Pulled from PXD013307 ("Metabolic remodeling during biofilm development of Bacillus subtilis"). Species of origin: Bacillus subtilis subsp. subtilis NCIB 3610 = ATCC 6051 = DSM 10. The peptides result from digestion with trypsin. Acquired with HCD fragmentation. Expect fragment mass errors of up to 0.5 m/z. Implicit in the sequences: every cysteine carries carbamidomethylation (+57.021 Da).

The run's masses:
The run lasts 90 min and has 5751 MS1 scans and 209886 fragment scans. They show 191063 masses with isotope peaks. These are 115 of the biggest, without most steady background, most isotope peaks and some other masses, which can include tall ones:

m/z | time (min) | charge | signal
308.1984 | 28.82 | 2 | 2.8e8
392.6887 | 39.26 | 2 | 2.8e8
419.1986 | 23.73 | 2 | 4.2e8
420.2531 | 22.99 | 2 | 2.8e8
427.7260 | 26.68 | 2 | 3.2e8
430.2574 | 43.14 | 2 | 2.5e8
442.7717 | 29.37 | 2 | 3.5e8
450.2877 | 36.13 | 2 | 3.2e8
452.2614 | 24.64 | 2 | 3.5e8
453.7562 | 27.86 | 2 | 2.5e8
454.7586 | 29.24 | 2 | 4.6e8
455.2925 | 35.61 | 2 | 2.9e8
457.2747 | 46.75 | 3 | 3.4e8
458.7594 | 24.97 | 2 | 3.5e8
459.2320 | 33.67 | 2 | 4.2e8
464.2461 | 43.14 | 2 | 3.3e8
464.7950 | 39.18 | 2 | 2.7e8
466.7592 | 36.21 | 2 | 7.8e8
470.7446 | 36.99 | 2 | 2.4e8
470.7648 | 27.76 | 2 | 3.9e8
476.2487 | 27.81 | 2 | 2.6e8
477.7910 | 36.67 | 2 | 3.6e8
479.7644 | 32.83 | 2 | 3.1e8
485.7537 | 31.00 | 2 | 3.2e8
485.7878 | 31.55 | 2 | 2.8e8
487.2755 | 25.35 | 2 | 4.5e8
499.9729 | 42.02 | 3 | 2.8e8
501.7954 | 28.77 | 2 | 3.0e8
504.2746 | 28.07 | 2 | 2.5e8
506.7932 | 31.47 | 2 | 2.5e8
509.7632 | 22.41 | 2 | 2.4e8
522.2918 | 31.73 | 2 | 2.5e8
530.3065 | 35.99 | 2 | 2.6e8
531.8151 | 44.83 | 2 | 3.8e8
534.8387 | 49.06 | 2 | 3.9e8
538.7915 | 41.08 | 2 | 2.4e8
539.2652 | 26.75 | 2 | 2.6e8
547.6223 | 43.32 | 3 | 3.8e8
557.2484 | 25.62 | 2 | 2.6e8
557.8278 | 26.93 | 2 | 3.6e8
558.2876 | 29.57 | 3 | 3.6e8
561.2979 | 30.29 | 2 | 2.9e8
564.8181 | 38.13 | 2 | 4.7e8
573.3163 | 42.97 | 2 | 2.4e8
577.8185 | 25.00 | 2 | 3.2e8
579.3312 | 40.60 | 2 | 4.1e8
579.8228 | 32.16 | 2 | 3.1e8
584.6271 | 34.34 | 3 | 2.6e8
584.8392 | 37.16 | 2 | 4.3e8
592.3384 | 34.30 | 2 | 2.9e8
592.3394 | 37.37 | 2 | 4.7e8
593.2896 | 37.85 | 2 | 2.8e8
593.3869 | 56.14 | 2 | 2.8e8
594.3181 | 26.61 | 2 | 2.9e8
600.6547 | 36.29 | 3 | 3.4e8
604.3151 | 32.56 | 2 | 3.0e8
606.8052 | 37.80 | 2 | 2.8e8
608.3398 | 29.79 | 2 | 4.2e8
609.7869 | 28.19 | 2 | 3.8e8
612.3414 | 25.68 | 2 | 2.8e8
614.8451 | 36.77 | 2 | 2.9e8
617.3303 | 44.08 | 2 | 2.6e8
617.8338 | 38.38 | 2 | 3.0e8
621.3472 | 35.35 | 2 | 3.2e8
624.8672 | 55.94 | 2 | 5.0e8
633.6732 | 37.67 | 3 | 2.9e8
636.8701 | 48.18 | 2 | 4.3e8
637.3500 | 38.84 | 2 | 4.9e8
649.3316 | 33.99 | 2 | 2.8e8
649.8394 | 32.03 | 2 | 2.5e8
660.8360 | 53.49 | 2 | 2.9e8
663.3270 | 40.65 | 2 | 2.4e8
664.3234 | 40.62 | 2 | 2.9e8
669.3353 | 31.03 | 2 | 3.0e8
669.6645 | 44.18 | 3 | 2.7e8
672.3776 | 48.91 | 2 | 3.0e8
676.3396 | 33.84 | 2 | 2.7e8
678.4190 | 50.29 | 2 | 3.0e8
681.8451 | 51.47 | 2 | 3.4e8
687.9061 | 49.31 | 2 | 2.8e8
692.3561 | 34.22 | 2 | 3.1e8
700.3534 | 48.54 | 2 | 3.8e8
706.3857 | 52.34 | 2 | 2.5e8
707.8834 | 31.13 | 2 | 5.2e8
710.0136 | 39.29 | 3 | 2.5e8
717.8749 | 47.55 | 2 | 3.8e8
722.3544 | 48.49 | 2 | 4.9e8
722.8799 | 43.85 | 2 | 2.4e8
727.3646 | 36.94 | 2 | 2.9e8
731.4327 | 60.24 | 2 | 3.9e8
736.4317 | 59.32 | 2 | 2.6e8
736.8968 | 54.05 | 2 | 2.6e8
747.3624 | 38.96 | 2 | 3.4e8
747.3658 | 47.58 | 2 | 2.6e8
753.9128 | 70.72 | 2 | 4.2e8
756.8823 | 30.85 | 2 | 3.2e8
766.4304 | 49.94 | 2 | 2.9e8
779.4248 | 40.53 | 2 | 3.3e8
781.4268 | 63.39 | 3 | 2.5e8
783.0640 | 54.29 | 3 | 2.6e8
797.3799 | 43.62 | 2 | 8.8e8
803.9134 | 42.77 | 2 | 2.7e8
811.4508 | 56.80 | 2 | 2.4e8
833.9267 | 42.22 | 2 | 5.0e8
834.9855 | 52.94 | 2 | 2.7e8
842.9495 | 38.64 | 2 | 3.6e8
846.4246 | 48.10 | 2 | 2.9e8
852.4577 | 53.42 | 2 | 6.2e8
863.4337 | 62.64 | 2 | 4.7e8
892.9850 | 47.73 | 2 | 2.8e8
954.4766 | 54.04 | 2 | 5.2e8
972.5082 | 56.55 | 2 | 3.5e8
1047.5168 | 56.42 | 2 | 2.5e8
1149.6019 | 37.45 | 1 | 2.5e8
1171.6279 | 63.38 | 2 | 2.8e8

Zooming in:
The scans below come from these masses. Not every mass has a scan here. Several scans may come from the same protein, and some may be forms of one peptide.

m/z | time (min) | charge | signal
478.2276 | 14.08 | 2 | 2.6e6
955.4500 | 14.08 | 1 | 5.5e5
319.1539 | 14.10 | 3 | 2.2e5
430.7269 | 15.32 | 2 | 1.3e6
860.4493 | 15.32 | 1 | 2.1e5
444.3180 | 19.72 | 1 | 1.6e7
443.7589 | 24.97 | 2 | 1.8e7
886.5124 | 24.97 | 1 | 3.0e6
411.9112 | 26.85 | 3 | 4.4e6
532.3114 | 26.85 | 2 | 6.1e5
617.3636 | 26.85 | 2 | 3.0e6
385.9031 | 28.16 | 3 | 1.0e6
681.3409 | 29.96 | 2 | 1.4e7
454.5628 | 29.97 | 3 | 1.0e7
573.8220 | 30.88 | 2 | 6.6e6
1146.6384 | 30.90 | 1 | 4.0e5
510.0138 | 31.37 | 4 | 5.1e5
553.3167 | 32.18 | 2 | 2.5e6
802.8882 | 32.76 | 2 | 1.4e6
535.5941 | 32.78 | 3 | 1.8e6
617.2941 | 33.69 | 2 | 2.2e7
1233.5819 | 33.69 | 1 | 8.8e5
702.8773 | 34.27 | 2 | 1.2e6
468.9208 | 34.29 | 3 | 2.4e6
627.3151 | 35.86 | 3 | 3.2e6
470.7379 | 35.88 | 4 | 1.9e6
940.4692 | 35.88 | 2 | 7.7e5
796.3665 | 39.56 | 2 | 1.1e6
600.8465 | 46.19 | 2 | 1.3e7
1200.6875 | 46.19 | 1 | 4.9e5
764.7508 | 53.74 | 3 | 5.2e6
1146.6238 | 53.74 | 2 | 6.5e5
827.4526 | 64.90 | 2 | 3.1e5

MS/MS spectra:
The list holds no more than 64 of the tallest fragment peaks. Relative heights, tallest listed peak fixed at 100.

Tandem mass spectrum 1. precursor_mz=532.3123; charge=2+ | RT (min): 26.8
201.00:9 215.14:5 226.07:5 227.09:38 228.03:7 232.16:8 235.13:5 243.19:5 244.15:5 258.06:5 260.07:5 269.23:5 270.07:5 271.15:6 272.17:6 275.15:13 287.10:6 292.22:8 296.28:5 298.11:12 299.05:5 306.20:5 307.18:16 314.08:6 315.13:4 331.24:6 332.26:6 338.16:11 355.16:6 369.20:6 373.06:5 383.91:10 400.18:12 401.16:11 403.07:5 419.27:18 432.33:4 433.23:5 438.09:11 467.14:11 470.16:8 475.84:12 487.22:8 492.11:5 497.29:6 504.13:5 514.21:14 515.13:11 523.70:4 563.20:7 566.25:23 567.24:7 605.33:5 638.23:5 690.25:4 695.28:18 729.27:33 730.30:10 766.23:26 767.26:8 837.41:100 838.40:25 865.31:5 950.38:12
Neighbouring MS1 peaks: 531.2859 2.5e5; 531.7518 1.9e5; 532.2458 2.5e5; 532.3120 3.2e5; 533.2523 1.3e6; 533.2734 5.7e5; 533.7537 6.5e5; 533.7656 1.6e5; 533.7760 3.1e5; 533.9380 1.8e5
Matched peaks:
m/z 837.41: y8
m/z 227.09: b2
m/z 766.23: y7
m/z 838.40: y8 isotope
m/z 695.28: y6
m/z 419.27: y8^2
m/z 275.15: y2
m/z 475.84: y9^2
m/z 298.11: b3
m/z 950.38: y9
m/z 438.09: y3
m/z 383.91: y7^2
m/z 767.26: y7 isotope
m/z 567.24: y4
m/z 369.20: b4
m/z 497.29: b6
m/z 258.06: y2-17
m/z 638.23: y5
Interpretation: IIAAGAEYKK, probability 0.99

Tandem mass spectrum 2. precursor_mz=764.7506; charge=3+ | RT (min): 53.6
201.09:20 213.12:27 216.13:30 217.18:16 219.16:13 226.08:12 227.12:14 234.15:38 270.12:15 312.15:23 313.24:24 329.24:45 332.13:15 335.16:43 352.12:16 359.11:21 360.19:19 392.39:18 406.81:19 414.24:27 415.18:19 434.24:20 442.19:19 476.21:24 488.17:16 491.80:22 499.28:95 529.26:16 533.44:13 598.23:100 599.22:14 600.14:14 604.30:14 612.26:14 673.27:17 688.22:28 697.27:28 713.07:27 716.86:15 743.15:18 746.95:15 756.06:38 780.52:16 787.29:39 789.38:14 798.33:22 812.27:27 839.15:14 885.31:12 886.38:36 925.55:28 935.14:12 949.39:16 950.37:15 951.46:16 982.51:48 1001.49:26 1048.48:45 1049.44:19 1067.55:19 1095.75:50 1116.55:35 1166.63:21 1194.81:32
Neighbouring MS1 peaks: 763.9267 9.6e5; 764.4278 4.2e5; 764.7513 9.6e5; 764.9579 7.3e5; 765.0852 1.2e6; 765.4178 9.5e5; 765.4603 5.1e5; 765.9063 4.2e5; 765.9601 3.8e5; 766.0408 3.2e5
Matched peaks:
m/z 598.23: y6
m/z 499.28: y5
m/z 982.51: b20^2
m/z 329.24: y3
m/z 1048.48: b11
m/z 697.27: y7 or b8
m/z 312.15: y3-17
m/z 442.19: y4
m/z 1049.44: b11 isotope
m/z 949.39: b10
m/z 789.38: b16-18^2 or y15-18^2
m/z 599.22: y6 isotope
m/z 885.31: y9
Interpretation: IGAGSVVLHDVPDFSTVVGIPGR, probability 0.90

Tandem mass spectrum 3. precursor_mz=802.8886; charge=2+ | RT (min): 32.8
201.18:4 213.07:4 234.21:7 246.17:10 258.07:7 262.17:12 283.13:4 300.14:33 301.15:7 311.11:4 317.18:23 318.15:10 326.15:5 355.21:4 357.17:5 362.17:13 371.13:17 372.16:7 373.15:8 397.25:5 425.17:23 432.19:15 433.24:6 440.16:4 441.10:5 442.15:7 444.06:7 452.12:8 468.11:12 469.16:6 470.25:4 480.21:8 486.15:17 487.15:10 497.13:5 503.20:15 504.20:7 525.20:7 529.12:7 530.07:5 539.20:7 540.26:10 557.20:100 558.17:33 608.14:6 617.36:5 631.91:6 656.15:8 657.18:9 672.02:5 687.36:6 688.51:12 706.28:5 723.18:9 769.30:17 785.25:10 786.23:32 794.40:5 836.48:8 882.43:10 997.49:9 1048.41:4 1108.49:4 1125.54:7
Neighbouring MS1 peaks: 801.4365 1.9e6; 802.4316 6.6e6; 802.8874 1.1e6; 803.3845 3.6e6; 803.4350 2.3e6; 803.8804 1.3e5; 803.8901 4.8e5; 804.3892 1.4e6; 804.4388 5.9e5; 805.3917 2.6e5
Matched peaks:
m/z 557.20: y5
m/z 558.17: y5 isotope
m/z 769.30: y7
m/z 540.26: y5-17
m/z 882.43: y8
m/z 723.18: b6
m/z 997.49: y9
m/z 452.12: a4
m/z 480.21: b4
m/z 1125.54: y10
m/z 539.20: y5-18
m/z 442.15: y4-18
m/z 631.91: y11^2
m/z 608.14: b5
m/z 326.15: b3-17
m/z 706.28: b6-17
m/z 1048.41: b9
m/z 1108.49: y10-17
m/z 201.18: a2
Interpretation: DLNHQDLPDPVADR, probability 0.99

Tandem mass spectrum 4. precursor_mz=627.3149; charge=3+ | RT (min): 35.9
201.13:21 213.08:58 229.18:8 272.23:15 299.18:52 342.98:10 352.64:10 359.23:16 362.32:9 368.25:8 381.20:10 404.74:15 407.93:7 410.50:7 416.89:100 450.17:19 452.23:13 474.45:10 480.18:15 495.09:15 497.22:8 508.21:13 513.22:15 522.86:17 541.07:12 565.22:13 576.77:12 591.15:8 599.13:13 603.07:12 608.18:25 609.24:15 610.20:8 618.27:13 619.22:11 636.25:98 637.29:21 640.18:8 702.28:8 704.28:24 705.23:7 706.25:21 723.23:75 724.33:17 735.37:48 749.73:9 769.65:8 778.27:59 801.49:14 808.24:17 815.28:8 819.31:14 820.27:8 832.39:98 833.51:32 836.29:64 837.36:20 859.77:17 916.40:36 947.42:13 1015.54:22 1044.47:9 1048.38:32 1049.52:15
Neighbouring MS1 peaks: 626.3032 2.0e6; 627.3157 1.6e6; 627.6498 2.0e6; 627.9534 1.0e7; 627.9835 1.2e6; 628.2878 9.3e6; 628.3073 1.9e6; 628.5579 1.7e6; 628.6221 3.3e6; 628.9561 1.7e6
Against scan 3, the neutral mass is about 275.16 Da heavier. The peaks in common include that scan's b4, b5, b6 and b9. Shifted by that mass, divided by the ion's charge: that scan's y5 to 832.39 (y7 here), y7 to 1044.47 (y9 here), y11^2 to 769.65 (y13^2 here).
Matched peaks:
m/z 416.89: y7^2
m/z 832.39: y7
m/z 636.25: y5
m/z 723.23: b6
m/z 836.29: b7
m/z 735.37: y6
m/z 1048.38: b9
m/z 833.51: y7 isotope
m/z 608.18: b5
m/z 637.29: y5 isotope
m/z 201.13: a2
m/z 837.36: b7 isotope
m/z 450.17: y3
m/z 522.86: y9^2
m/z 724.33: b6 isotope
m/z 1049.52: b9 isotope
m/z 480.18: b4
m/z 819.31: b7-17
m/z 565.22: y4
m/z 618.27: y5-18
m/z 947.42: y8
m/z 474.45: y8^2
m/z 342.98: b3
m/z 362.32: b6^2
m/z 1044.47: y9
m/z 229.18: b2
m/z 820.27: b7-17 isotope
m/z 769.65: y13^2
m/z 591.15: b5-17
m/z 368.25: y6^2
Interpretation: DLNHQDLPDPVADRFK, probability 0.99

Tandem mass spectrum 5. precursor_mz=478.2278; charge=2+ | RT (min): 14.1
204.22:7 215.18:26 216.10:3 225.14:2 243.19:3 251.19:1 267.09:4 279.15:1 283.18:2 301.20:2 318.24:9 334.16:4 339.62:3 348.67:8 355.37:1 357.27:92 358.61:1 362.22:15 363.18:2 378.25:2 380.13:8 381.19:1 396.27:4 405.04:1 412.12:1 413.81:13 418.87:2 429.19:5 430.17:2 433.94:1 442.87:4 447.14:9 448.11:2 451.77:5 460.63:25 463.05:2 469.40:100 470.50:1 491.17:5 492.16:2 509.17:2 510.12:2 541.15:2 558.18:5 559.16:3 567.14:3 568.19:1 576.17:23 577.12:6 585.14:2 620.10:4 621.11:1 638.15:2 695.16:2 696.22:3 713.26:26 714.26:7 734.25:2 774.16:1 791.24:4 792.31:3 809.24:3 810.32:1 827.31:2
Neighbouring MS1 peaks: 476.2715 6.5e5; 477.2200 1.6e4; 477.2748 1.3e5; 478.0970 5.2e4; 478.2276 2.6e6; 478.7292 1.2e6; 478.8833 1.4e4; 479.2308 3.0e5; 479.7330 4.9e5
Matched peaks:
m/z 469.40: parent-18^2
m/z 357.27: y6^2
m/z 713.26: y6
m/z 215.18: a2 or y4-18^2
m/z 576.17: y5
m/z 362.22: b3-18
m/z 413.81: y7^2
m/z 447.14: y4
m/z 318.24: y3
m/z 380.13: b3
m/z 714.26: y6 isotope
m/z 204.22: y2
m/z 577.12: y5 isotope
m/z 491.17: b4-18
m/z 558.18: y5-18
m/z 429.19: y4-18
m/z 791.24: b7-18
m/z 696.22: y6-17
m/z 243.19: b2
m/z 734.25: b6-18
m/z 509.17: b4
m/z 448.11: y4 isotope
m/z 492.16: b4-18 isotope
m/z 363.18: b3-18 isotope
m/z 381.19: b3 isotope
Interpretation: EIHEENGK, probability 0.99

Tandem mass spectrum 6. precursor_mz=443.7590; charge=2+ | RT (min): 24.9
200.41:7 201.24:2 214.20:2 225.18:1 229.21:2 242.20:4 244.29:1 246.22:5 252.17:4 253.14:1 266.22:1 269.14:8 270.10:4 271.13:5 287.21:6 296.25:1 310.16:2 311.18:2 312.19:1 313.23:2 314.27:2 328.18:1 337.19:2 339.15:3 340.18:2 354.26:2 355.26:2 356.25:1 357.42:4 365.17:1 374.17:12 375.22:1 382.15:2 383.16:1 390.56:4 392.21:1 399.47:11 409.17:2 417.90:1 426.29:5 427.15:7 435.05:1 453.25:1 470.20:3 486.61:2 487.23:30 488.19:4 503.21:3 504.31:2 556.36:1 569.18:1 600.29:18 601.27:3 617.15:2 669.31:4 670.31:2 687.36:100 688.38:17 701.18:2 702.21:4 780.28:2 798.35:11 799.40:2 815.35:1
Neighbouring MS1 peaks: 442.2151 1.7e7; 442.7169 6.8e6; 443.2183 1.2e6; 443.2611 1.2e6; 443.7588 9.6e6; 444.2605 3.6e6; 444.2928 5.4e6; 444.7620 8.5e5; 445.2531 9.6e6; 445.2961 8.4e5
Matched peaks:
m/z 687.36: y6
m/z 487.23: y4
m/z 600.29: y5
m/z 688.38: y6 isotope
m/z 374.17: y3
m/z 798.35: y7-17
m/z 399.47: y7-18^2
m/z 269.14: b3-18
m/z 287.21: b3
m/z 246.22: y2
m/z 488.19: y4 isotope
m/z 669.31: y6-18
m/z 601.27: y5 isotope
m/z 470.20: y4-17
m/z 799.40: y7-17 isotope
m/z 382.15: b4-18
m/z 375.22: y3 isotope
Interpretation: AQSILQAR, probability 0.99

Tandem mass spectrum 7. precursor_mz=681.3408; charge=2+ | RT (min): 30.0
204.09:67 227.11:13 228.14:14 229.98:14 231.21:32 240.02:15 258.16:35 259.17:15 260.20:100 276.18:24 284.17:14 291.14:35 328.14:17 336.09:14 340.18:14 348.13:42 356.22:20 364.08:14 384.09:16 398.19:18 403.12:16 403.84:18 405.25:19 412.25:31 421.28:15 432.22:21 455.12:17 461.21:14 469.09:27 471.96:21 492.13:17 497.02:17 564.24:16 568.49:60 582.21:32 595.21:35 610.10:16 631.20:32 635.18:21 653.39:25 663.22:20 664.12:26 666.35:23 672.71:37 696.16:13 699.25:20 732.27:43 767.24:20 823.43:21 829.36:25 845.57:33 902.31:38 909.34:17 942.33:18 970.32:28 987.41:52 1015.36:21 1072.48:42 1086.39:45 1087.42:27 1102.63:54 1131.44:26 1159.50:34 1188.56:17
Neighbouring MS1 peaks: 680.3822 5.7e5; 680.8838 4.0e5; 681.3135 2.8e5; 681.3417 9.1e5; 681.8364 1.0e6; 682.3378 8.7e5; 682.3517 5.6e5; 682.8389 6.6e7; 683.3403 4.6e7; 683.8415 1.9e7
Matched peaks:
m/z 260.20: y2
m/z 1102.63: b10
m/z 987.41: b9
m/z 1086.39: y10
m/z 672.71: parent-18^2
m/z 595.21: y5
m/z 258.16: b2-18
m/z 970.32: b9-17
m/z 1087.42: y10 isotope
m/z 829.36: y7
m/z 276.18: b2
m/z 666.35: y6
m/z 432.22: y4
m/z 767.24: b7
m/z 696.16: b6
Interpretation: KFGAEYAYGDIK, probability 0.98

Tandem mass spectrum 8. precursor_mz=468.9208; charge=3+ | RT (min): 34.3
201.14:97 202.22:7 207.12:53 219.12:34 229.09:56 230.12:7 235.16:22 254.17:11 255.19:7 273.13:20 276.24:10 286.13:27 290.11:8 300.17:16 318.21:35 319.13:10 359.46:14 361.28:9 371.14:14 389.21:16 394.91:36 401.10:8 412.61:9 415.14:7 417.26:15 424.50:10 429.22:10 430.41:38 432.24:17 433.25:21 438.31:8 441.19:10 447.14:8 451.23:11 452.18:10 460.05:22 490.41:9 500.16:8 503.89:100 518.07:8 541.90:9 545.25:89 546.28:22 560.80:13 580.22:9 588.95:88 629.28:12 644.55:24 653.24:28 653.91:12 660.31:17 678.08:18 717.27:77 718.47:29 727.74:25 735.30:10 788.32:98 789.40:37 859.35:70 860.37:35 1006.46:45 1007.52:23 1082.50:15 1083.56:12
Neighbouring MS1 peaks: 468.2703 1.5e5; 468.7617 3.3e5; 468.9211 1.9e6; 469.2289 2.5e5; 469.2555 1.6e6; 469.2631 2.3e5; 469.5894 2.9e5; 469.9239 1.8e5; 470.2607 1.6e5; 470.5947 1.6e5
Matched peaks:
m/z 503.89: y9^2
m/z 788.32: y7
m/z 201.14: a2
m/z 545.25: y4
m/z 588.95: y11^2
m/z 717.27: y6
m/z 859.35: y8
m/z 229.09: b2
m/z 1006.46: y9
m/z 430.41: y8^2
m/z 789.40: y7 isotope
m/z 394.91: y7^2
m/z 718.47: y6 isotope
m/z 653.24: y12^2
m/z 286.13: b3
m/z 1007.52: y9 isotope
m/z 273.13: y4^2
m/z 660.31: y5
m/z 432.24: y3
m/z 300.17: b6-18^2
m/z 359.46: y6^2
m/z 371.14: a4
m/z 560.80: y10^2
m/z 415.14: y3-17
Interpretation: VEGIFAAGDIREK, probability 0.99

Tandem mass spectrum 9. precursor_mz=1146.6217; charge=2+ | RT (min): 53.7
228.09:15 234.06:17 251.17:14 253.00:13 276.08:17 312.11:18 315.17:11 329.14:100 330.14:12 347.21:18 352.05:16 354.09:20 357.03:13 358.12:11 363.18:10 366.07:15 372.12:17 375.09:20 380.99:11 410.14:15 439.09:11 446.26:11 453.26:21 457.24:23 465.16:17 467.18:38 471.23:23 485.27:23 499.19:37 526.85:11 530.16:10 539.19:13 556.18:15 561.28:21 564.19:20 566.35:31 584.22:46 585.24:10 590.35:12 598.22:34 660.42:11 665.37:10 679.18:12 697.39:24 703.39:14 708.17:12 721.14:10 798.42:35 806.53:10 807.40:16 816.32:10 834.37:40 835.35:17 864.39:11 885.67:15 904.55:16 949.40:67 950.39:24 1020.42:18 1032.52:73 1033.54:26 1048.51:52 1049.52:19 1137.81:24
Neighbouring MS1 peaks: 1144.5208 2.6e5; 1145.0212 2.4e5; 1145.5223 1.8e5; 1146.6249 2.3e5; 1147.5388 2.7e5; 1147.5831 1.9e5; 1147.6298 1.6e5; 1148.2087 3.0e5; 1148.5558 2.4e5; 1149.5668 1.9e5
Same neutral mass as scan 2, in a different charge state and at about the same time. Recurring here: scan 2's b10, b11, y3, y5 and y6.
Matched peaks:
m/z 329.14: y3
m/z 1032.52: y10
m/z 949.40: b10
m/z 1048.51: b11
m/z 584.22: b7
m/z 834.37: b9
m/z 467.18: b6-18
m/z 499.19: y5
m/z 798.42: y8
m/z 598.22: y6
m/z 566.35: b7-18
m/z 1033.54: y10 isotope
m/z 950.39: b10 isotope
m/z 697.39: y7 or b8
m/z 1137.81: parent-18^2
m/z 485.27: b6
m/z 457.24: a6
m/z 1049.52: b11 isotope
m/z 312.11: y3-17
m/z 835.35: b9 isotope
m/z 904.55: y17^2
m/z 816.32: b9-18
m/z 585.24: b7 isotope
Interpretation: IGAGSVVLHDVPDFSTVVGIPGR, probability 0.99

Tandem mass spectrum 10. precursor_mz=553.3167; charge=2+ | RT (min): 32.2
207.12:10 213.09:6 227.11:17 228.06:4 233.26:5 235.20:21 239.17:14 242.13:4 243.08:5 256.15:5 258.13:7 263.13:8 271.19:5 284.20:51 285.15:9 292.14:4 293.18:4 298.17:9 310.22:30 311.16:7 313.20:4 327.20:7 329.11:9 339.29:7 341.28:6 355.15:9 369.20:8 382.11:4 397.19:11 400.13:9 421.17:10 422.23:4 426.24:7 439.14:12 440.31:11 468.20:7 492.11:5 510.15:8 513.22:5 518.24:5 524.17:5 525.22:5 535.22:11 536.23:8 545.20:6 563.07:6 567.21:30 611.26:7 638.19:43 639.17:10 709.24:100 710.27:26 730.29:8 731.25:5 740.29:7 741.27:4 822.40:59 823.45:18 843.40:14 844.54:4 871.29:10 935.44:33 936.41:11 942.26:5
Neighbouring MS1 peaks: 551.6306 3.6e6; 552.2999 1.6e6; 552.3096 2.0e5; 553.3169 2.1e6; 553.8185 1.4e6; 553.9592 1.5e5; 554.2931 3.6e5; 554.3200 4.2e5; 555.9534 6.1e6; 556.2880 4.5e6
Matched peaks:
m/z 709.24: y7
m/z 822.40: y8
m/z 284.20: b3 or y5^2
m/z 638.19: y6
m/z 935.44: y9
m/z 310.22: y2
m/z 567.21: y5
m/z 710.27: y7 isotope
m/z 823.45: y8 isotope
m/z 439.14: y3
m/z 936.41: y9 isotope
m/z 397.19: b4
m/z 421.17: y3-18
m/z 639.17: y6 isotope
m/z 355.15: y7^2
m/z 510.15: y4
m/z 369.20: a4
m/z 468.20: b5
m/z 256.15: a3
m/z 492.11: y4-18
m/z 292.14: y2-18
Interpretation: AVIIAAGAEYK, probability 0.99

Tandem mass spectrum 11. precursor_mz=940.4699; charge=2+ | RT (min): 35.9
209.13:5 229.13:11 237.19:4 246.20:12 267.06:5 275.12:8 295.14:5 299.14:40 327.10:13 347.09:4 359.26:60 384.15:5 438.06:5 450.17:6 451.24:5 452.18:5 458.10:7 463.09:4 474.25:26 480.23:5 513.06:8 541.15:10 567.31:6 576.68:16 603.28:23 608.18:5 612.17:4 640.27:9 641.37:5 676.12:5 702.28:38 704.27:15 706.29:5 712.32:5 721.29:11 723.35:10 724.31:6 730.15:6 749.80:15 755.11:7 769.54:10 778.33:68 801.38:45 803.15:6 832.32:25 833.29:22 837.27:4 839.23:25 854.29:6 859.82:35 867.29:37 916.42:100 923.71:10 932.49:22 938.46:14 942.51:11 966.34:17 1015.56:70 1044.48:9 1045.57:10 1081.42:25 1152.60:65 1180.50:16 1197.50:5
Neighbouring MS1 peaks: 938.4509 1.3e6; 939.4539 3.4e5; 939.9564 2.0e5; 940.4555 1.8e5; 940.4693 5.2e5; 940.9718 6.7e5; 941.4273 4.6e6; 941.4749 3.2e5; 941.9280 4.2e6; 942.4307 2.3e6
The same neutral mass as scan 4, at another charge and at about the same time. Shared peaks include that scan's b4, b5, b6, y3, y7, y8^2, y9 and y13^2.
Matched peaks:
m/z 916.42: b8-17
m/z 867.29: b15^2
m/z 474.25: y8^2
m/z 832.32: y7
m/z 229.13: b2
m/z 769.54: y13^2
m/z 723.35: b6
m/z 1044.48: y9
m/z 450.17: y3
m/z 724.31: b6 isotope
m/z 480.23: b4
m/z 608.18: b5
m/z 452.18: a4
m/z 706.29: b6-17
m/z 463.09: b4-17
Interpretation: DLNHQDLPDPVADRFK, probability 0.99

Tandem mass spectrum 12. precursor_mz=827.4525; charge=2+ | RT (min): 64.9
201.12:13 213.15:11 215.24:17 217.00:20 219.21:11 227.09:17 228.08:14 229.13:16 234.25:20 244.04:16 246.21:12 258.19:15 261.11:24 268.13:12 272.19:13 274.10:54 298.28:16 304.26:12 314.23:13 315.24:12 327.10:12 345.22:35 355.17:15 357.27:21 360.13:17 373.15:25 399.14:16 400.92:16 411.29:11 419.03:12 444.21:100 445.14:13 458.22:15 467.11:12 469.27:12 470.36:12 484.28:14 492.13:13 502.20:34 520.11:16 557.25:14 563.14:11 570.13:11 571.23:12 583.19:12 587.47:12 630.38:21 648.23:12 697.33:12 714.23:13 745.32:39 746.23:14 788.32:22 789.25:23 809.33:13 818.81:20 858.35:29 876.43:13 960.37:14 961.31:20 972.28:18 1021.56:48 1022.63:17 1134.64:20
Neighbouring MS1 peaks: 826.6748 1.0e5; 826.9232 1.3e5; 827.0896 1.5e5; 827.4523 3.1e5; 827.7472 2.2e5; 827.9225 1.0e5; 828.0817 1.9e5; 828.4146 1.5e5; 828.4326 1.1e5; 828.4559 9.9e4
Matched peaks:
m/z 444.21: y4
m/z 274.10: b3
m/z 1021.56: y9
m/z 745.32: y7
m/z 345.22: a4
m/z 502.20: b5-18
m/z 858.35: y8
m/z 373.15: b4
m/z 217.00: b2
m/z 234.25: y2
m/z 1134.64: y10
m/z 1022.63: y9 isotope
m/z 520.11: b5
m/z 355.17: b4-18
m/z 557.25: y5
m/z 746.23: y7 isotope
m/z 445.14: y4 isotope
m/z 492.13: a5
Interpretation: TDGVFIYIGMLPLSK, probability 0.99

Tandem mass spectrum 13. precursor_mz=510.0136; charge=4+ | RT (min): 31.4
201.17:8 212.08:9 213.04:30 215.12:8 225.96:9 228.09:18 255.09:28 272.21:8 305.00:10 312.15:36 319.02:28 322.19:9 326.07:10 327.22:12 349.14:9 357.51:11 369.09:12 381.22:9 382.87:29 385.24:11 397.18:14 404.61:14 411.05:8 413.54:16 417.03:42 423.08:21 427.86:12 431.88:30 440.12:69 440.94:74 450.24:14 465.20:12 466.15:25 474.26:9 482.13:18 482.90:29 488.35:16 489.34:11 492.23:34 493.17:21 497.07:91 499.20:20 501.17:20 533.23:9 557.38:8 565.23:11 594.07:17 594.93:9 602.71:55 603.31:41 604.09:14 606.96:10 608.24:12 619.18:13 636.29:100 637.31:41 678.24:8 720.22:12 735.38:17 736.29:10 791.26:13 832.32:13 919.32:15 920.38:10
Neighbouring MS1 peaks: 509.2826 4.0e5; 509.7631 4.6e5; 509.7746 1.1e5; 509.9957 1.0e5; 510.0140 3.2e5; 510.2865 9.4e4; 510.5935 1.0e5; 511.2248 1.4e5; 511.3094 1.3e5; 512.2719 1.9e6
Matched peaks:
m/z 636.29: y5 or b5
m/z 497.07: b8^2
m/z 440.12: b7^2
m/z 602.71: b10^2
m/z 417.03: y7^2
m/z 382.87: b6^2
m/z 255.09: b2-17
m/z 499.20: b4
m/z 735.38: y6
m/z 450.24: y3
m/z 832.32: y7
m/z 565.23: y4
m/z 385.24: b3
m/z 474.26: y8^2
m/z 272.21: b2
Interpretation: RDLNHQDLPDPVADRFK at M+1, probability 0.98

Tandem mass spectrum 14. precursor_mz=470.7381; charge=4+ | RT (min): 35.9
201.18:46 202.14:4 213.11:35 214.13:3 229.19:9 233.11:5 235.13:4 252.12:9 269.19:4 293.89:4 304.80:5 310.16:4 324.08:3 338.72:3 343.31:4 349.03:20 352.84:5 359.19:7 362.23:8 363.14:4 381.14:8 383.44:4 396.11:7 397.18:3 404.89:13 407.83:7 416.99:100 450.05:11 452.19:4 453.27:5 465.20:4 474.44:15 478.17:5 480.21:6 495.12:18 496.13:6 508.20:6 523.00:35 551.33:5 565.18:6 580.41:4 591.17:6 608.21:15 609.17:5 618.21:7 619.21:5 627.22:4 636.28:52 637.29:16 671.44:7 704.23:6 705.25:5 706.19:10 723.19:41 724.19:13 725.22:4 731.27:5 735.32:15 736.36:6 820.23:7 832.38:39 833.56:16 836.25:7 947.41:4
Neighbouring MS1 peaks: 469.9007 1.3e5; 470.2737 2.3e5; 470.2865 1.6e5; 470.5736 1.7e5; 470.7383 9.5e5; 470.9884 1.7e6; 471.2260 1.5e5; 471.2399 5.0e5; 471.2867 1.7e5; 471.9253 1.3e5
Same neutral mass as scan 4, in a different charge state and at about the same time. Shared peaks include scan 4's y4, y5, y6, y7, y7^2, y8, y8^2 and y9^2.
Matched peaks:
m/z 416.99: y7^2
m/z 636.28: y5
m/z 201.18: a2
m/z 723.19: b6
m/z 832.38: y7
m/z 523.00: y9^2
m/z 349.03: y9^3
m/z 833.56: y7 isotope
m/z 637.29: y5 isotope
m/z 608.21: b5
m/z 474.44: y8^2
m/z 735.32: y6
m/z 724.19: b6 isotope
m/z 450.05: y3
m/z 706.19: b6-17
m/z 229.19: b2
m/z 836.25: b7
m/z 618.21: y5-18
m/z 591.17: b5-17
m/z 565.18: y4
m/z 480.21: b4
m/z 736.36: y6 isotope
m/z 609.17: b5 isotope
m/z 947.41: y8
Interpretation: DLNHQDLPDPVADRFK, probability 0.99

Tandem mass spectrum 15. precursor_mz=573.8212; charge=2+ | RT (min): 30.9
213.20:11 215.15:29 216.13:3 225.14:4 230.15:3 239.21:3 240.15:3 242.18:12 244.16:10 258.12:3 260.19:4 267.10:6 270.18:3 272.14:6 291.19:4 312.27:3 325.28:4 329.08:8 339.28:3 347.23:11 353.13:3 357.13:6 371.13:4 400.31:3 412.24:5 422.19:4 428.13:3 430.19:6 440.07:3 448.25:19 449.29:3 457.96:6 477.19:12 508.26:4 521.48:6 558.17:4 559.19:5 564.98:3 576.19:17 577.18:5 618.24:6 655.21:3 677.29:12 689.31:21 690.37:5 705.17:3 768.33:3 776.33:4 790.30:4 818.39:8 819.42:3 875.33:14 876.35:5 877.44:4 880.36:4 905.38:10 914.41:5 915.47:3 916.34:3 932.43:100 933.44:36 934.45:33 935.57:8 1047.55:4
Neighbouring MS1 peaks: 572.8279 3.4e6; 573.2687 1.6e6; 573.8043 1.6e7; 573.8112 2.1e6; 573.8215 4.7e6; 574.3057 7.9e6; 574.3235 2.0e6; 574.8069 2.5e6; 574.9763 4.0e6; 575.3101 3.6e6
Matched peaks:
m/z 934.45: y10
m/z 576.19: y6
m/z 677.29: y7
m/z 242.18: a3
m/z 477.19: y5
m/z 213.20: b2
m/z 329.08: a4
m/z 935.57: y10 isotope
m/z 357.13: b4
m/z 559.19: y6-17
m/z 577.18: y6 isotope
m/z 1047.55: y11
m/z 558.17: y6-18
m/z 790.30: y8
m/z 291.19: y3
m/z 270.18: b3
m/z 916.34: y10-18
Interpretation: VLGSITVGEGSK, probability 0.99

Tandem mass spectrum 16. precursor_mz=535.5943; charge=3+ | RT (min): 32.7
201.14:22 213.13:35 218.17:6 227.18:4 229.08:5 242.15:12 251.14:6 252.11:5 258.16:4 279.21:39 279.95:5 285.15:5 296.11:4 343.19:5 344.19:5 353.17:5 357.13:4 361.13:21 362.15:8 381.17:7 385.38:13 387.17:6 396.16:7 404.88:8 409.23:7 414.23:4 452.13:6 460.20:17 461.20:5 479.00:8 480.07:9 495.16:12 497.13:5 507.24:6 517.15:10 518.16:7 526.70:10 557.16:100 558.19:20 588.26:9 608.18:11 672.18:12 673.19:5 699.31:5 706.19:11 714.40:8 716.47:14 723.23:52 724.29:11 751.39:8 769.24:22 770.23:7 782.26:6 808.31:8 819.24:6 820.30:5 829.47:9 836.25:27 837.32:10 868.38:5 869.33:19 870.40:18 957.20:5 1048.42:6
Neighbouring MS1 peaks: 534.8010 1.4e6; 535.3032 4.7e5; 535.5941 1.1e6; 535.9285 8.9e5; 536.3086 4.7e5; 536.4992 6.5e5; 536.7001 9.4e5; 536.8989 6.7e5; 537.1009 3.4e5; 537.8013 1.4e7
Same neutral mass as scan 3, in a different charge state and at about the same time. The peaks in common include scan 3's b4, b5, b6, b9, y5 and y7.
Matched peaks:
m/z 557.16: y5
m/z 723.23: b6
m/z 279.21: y5^2
m/z 836.25: b7
m/z 769.24: y7
m/z 361.13: y3
m/z 558.19: y5 isotope
m/z 460.20: y4
m/z 385.38: y7^2
m/z 672.18: y6
m/z 608.18: b5
m/z 724.29: b6 isotope
m/z 706.19: b6-17
m/z 837.32: b7 isotope
m/z 480.07: b4
m/z 770.23: y7 isotope
m/z 819.24: b7-17
m/z 452.13: a4
m/z 1048.42: b9
m/z 673.19: y6 isotope
m/z 461.20: y4 isotope
m/z 229.08: b2
Interpretation: DLNHQDLPDPVADR, probability 0.99

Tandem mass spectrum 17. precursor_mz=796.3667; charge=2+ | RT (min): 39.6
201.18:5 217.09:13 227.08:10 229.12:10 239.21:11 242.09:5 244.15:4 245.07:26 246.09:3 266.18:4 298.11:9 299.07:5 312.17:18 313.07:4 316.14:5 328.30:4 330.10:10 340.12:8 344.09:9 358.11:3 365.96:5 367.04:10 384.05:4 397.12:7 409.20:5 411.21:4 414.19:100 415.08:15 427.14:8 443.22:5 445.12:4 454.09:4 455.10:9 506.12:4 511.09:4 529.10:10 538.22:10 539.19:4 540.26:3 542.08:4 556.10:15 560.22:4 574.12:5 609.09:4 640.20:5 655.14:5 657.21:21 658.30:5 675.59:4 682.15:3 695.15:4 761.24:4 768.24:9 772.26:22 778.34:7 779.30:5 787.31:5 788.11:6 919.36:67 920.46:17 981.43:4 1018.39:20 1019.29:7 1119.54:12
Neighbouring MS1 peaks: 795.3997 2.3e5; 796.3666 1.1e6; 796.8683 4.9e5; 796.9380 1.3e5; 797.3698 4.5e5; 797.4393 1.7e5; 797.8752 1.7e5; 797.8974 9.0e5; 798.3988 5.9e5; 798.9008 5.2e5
Matched peaks:
m/z 414.19: y4
m/z 919.36: y8
m/z 245.07: b2
m/z 772.26: y7
m/z 657.21: y6
m/z 1018.39: y9
m/z 920.46: y8 isotope
m/z 556.10: b5-18
m/z 415.08: y4 isotope
m/z 217.09: a2
m/z 1119.54: y10
m/z 229.12: y2-17
m/z 330.10: a3
m/z 227.08: b2-18
m/z 529.10: y5
m/z 455.10: b4-18
m/z 340.12: b3-18
m/z 1019.29: y9 isotope
m/z 397.12: y4-17
m/z 574.12: b5
m/z 640.20: y6-17
m/z 787.31: parent-18^2
m/z 655.14: b6-18
m/z 658.30: y6 isotope
m/z 445.12: a4
m/z 560.22: y10^2
m/z 511.09: y5-18
m/z 246.09: y2
m/z 358.11: b3
Interpretation: EDIDTVFDQDPAAR, probability 0.99

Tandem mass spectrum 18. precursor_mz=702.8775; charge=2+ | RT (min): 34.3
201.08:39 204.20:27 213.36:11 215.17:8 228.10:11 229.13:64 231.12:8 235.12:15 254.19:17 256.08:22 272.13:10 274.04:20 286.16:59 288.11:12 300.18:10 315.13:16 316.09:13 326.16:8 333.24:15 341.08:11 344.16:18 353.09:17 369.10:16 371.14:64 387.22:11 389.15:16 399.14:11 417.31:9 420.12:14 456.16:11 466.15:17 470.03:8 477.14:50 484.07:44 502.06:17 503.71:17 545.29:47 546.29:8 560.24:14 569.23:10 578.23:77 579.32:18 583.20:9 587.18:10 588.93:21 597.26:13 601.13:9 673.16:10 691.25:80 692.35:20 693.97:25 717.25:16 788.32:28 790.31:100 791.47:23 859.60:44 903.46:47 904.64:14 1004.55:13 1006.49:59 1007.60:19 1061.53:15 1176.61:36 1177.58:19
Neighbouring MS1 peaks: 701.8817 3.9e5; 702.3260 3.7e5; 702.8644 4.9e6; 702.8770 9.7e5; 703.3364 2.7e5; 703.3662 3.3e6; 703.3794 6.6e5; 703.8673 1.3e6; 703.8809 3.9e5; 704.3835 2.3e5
The same neutral mass as scan 8, at another charge and at about the same time. The peaks in common include that scan's b3, y4, y6, y7, y8, y9, y9^2 and y11^2.
Matched peaks:
m/z 229.13: b2
m/z 286.16: b3
m/z 1006.49: y9
m/z 545.29: y4
m/z 859.60: y8
m/z 201.08: a2
m/z 1176.61: y11
m/z 788.32: y7
m/z 693.97: parent-18^2
m/z 588.93: y11^2
m/z 1007.60: y9 isotope
m/z 1177.58: y11 isotope
m/z 503.71: y9^2
m/z 717.25: y6
m/z 560.24: y10^2
m/z 399.14: b4
m/z 546.29: b5
Interpretation: VEGIFAAGDIREK, probability 0.99

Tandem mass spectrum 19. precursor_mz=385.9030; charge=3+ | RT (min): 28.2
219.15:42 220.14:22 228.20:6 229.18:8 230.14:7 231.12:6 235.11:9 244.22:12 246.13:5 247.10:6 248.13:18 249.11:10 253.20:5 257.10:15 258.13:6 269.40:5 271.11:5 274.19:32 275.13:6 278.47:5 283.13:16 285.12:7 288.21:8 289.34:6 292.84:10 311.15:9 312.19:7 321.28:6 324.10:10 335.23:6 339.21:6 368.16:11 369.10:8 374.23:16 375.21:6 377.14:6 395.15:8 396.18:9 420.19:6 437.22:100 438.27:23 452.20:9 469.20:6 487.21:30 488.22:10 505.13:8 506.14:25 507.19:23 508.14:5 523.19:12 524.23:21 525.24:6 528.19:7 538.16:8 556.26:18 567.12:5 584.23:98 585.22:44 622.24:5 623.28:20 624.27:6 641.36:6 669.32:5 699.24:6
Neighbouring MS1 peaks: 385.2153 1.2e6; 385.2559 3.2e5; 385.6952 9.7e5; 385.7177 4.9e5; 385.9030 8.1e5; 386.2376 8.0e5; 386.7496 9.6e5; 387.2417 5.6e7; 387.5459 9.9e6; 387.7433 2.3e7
Relative to scan 6, the neutral mass is about 269.18 Da heavier. Recurring here: scan 6's y2, y3 and y4. Moved by the same mass: scan 6's b3 to 556.26 (b5 here).
Matched peaks:
m/z 487.21: y4
m/z 556.26: b5
m/z 374.23: y3
m/z 244.22: y4^2
m/z 324.10: b3-17
m/z 488.22: y4 isotope
m/z 235.11: b4^2
m/z 452.20: b4-17
m/z 375.21: y3 isotope
m/z 246.13: y2
Interpretation: LRAQSILQAR, probability 0.65

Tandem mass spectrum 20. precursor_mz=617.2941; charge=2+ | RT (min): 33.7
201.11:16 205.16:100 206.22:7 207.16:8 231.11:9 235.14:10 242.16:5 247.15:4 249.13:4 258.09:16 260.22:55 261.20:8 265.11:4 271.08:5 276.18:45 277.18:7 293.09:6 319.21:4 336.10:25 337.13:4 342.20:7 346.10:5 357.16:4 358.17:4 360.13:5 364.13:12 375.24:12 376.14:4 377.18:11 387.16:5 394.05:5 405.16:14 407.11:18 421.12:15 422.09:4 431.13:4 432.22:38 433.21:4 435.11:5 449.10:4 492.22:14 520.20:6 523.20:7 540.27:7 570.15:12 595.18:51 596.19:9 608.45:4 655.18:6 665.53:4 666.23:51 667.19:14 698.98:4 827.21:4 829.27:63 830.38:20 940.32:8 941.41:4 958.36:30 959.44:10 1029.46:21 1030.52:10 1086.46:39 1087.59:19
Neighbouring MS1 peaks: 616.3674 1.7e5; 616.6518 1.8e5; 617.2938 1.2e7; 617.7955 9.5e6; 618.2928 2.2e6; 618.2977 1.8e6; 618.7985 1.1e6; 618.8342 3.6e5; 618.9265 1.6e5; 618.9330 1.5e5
Compared with scan 7, the neutral mass is about 128.09 Da lighter. Shared peaks include scan 7's y2, y4, y5, y6, y7 and y10.
Matched peaks:
m/z 205.16: b2
m/z 829.27: y7
m/z 260.22: y2
m/z 666.23: y6
m/z 595.18: y5
m/z 276.18: b3
m/z 1086.46: y10
m/z 432.22: y4
m/z 958.36: y8
m/z 1029.46: y9
m/z 830.38: y7 isotope
m/z 258.09: b3-18
m/z 405.16: b4
m/z 667.19: y6 isotope
m/z 375.24: y3
m/z 377.18: a4
m/z 1030.52: y9 isotope
m/z 959.44: y8 isotope
m/z 596.19: y5 isotope
m/z 940.32: y8-18
m/z 540.27: a5
m/z 242.16: y2-18
m/z 387.16: b4-18
m/z 433.21: y4 isotope
m/z 358.17: y3-17
m/z 376.14: y3 isotope
m/z 608.45: parent-18^2
m/z 357.16: y3-18
Interpretation: FGAEYAYGDIK, probability 0.99

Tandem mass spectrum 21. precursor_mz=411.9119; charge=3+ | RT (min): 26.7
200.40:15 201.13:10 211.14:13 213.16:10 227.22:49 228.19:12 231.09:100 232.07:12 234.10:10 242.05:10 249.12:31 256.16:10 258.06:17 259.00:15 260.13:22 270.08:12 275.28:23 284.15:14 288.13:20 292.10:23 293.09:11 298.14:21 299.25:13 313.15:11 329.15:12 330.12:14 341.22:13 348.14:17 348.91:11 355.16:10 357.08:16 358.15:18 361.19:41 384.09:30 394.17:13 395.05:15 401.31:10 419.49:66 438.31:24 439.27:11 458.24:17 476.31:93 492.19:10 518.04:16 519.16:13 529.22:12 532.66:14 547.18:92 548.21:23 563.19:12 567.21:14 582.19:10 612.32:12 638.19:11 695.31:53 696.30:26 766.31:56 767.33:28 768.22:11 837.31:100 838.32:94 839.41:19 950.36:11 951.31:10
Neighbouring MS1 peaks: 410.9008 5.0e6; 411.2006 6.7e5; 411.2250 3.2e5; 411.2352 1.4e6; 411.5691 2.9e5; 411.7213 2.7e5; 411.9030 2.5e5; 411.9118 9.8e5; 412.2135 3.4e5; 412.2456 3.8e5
Relative to scan 10, this peptide measures about 128.10 Da heavier. Shifted by that mass: that scan's y2 to 438.31 (y3 here), y3 to 567.21 (y4 here), y4 to 638.19 (y5 here), y5 to 695.31 (y6 here), y6 to 766.31 (y7 here).
Matched peaks:
m/z 837.31: y8
m/z 419.49: y8^2
m/z 766.31: y7
m/z 695.31: y6
m/z 384.09: y7^2
m/z 767.33: y7 isotope
m/z 696.30: y6 isotope
m/z 438.31: y3
m/z 275.28: y2
m/z 348.14: y6^2
m/z 284.15: b3
m/z 567.21: y4
m/z 532.66: y10^2
m/z 270.08: b6^2
m/z 638.19: y5
m/z 950.36: y9
m/z 582.19: y11^2
m/z 256.16: a3 or y7^3
Interpretation: AVIIAAGAEYKK, probability 0.99

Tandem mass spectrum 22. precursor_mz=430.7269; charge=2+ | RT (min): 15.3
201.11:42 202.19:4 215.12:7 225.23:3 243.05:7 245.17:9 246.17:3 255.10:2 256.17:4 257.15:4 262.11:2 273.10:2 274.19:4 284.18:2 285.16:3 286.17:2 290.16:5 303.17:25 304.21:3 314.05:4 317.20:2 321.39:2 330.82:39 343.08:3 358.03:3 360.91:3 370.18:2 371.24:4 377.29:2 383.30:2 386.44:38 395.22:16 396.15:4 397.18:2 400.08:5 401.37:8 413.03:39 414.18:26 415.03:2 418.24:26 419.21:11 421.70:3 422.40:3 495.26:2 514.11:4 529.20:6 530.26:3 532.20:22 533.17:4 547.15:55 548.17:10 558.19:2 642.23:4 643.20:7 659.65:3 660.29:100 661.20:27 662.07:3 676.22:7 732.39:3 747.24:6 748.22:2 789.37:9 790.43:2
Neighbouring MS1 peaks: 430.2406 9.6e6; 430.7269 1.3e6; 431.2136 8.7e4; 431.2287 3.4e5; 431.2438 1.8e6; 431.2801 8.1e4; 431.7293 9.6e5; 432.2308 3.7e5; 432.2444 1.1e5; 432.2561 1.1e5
Matched peaks:
m/z 660.29: y5
m/z 547.15: y4
m/z 201.11: b2
m/z 330.82: y5^2
m/z 661.20: y5 isotope
m/z 418.24: y3
m/z 303.17: y2
m/z 395.22: y6^2
m/z 548.17: y4 isotope
m/z 789.37: y6
m/z 529.20: y4-18
m/z 314.05: b3
m/z 285.16: y2-18
m/z 790.43: y6 isotope
m/z 558.19: b5
Interpretation: AELEDRK, probability 0.99

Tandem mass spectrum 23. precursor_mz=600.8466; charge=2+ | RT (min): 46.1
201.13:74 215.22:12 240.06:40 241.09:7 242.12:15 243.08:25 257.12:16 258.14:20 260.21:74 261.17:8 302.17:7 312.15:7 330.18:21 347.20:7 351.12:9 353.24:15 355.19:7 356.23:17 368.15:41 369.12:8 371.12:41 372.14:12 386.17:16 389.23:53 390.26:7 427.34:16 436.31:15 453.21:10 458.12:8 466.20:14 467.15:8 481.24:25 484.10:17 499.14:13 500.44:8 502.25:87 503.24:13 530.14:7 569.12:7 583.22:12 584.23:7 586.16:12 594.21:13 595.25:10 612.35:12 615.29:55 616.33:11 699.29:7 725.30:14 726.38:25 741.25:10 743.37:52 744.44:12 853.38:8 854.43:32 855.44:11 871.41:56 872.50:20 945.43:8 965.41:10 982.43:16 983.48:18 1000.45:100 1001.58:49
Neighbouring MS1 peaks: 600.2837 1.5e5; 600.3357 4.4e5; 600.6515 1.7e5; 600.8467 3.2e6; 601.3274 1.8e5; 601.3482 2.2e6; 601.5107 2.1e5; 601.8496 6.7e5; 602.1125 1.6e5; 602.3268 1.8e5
Matched peaks:
m/z 1000.45: y8
m/z 502.25: y4
m/z 201.13: b2
m/z 260.21: y2
m/z 871.41: y7
m/z 615.29: y5
m/z 389.23: y3
m/z 743.37: y6
m/z 1001.58: y8 isotope
m/z 243.08: y2-17
m/z 726.38: y6-17
m/z 330.18: b3
m/z 872.50: y7 isotope
m/z 983.48: y8-17
m/z 982.43: y8-18
m/z 242.12: y2-18
m/z 436.31: y7^2
m/z 725.30: y6-18
m/z 503.24: y4 isotope
m/z 744.44: y6 isotope
m/z 586.16: b5
m/z 616.33: y5 isotope
m/z 853.38: y7-18
m/z 458.12: b4
m/z 390.26: y3 isotope
m/z 312.15: b3-18
m/z 699.29: b6
m/z 569.12: b5-17
m/z 302.17: a3
Interpretation: SLEQQILELK, probability 0.99

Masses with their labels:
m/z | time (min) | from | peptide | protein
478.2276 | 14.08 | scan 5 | EIHEENGK | trxB
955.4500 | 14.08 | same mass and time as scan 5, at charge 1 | EIHEENGK | trxB
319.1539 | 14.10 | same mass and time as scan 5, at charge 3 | EIHEENGK | trxB
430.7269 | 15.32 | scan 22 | AELEDRK | cysE
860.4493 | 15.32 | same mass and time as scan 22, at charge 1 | AELEDRK | cysE
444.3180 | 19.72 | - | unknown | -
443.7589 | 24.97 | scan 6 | AQSILQAR | trxB
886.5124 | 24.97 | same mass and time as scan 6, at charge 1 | AQSILQAR | trxB
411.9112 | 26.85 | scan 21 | AVIIAAGAEYKK | trxB
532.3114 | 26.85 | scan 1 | IIAAGAEYKK | trxB
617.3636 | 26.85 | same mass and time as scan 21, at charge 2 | AVIIAAGAEYKK | trxB
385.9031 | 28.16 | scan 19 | LRAQSILQAR (uncertain) | trxB, if the peptide is right
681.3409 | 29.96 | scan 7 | KFGAEYAYGDIK | trxB
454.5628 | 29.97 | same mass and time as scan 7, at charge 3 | KFGAEYAYGDIK | trxB
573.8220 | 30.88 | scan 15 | VLGSITVGEGSK | cysE
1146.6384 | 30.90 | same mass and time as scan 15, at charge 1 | VLGSITVGEGSK | cysE
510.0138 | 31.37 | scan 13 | RDLNHQDLPDPVADRFK at M+1 | cysE
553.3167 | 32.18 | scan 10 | AVIIAAGAEYK | trxB
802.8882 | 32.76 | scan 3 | DLNHQDLPDPVADR | cysE
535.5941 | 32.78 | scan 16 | DLNHQDLPDPVADR | cysE
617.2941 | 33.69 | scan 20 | FGAEYAYGDIK | trxB
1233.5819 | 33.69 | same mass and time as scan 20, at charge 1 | FGAEYAYGDIK | trxB
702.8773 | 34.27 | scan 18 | VEGIFAAGDIREK | trxB
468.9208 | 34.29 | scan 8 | VEGIFAAGDIREK | trxB
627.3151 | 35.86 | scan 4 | DLNHQDLPDPVADRFK | cysE
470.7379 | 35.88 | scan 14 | DLNHQDLPDPVADRFK | cysE
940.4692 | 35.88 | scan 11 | DLNHQDLPDPVADRFK | cysE
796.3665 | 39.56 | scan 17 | EDIDTVFDQDPAAR | cysE
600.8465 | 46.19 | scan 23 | SLEQQILELK | cysE
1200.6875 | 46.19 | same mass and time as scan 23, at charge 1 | SLEQQILELK | cysE
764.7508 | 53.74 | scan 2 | IGAGSVVLHDVPDFSTVVGIPGR | cysE
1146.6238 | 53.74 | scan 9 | IGAGSVVLHDVPDFSTVVGIPGR | cysE
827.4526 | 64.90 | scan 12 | TDGVFIYIGMLPLSK | trxB

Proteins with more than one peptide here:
- Scans 1, 5, 6, 7, 8, 10, 12, 18, 20 and 21: 9 peptides of Thioredoxin reductase (trxB, P80880). These scans cover residues 74-85, 107-118, 182-189, 206-213, 232-246 and 270-282 of its 316 residues. Scan 19 may belong here too.
- Scans 2, 3, 4, 9, 11, 13, 14, 15, 16, 17, 22 and 23: 8 peptides of Serine acetyltransferase (cysE, Q06750). These scans cover residues 8-21, 133-167 and 178-211 of its 217 residues.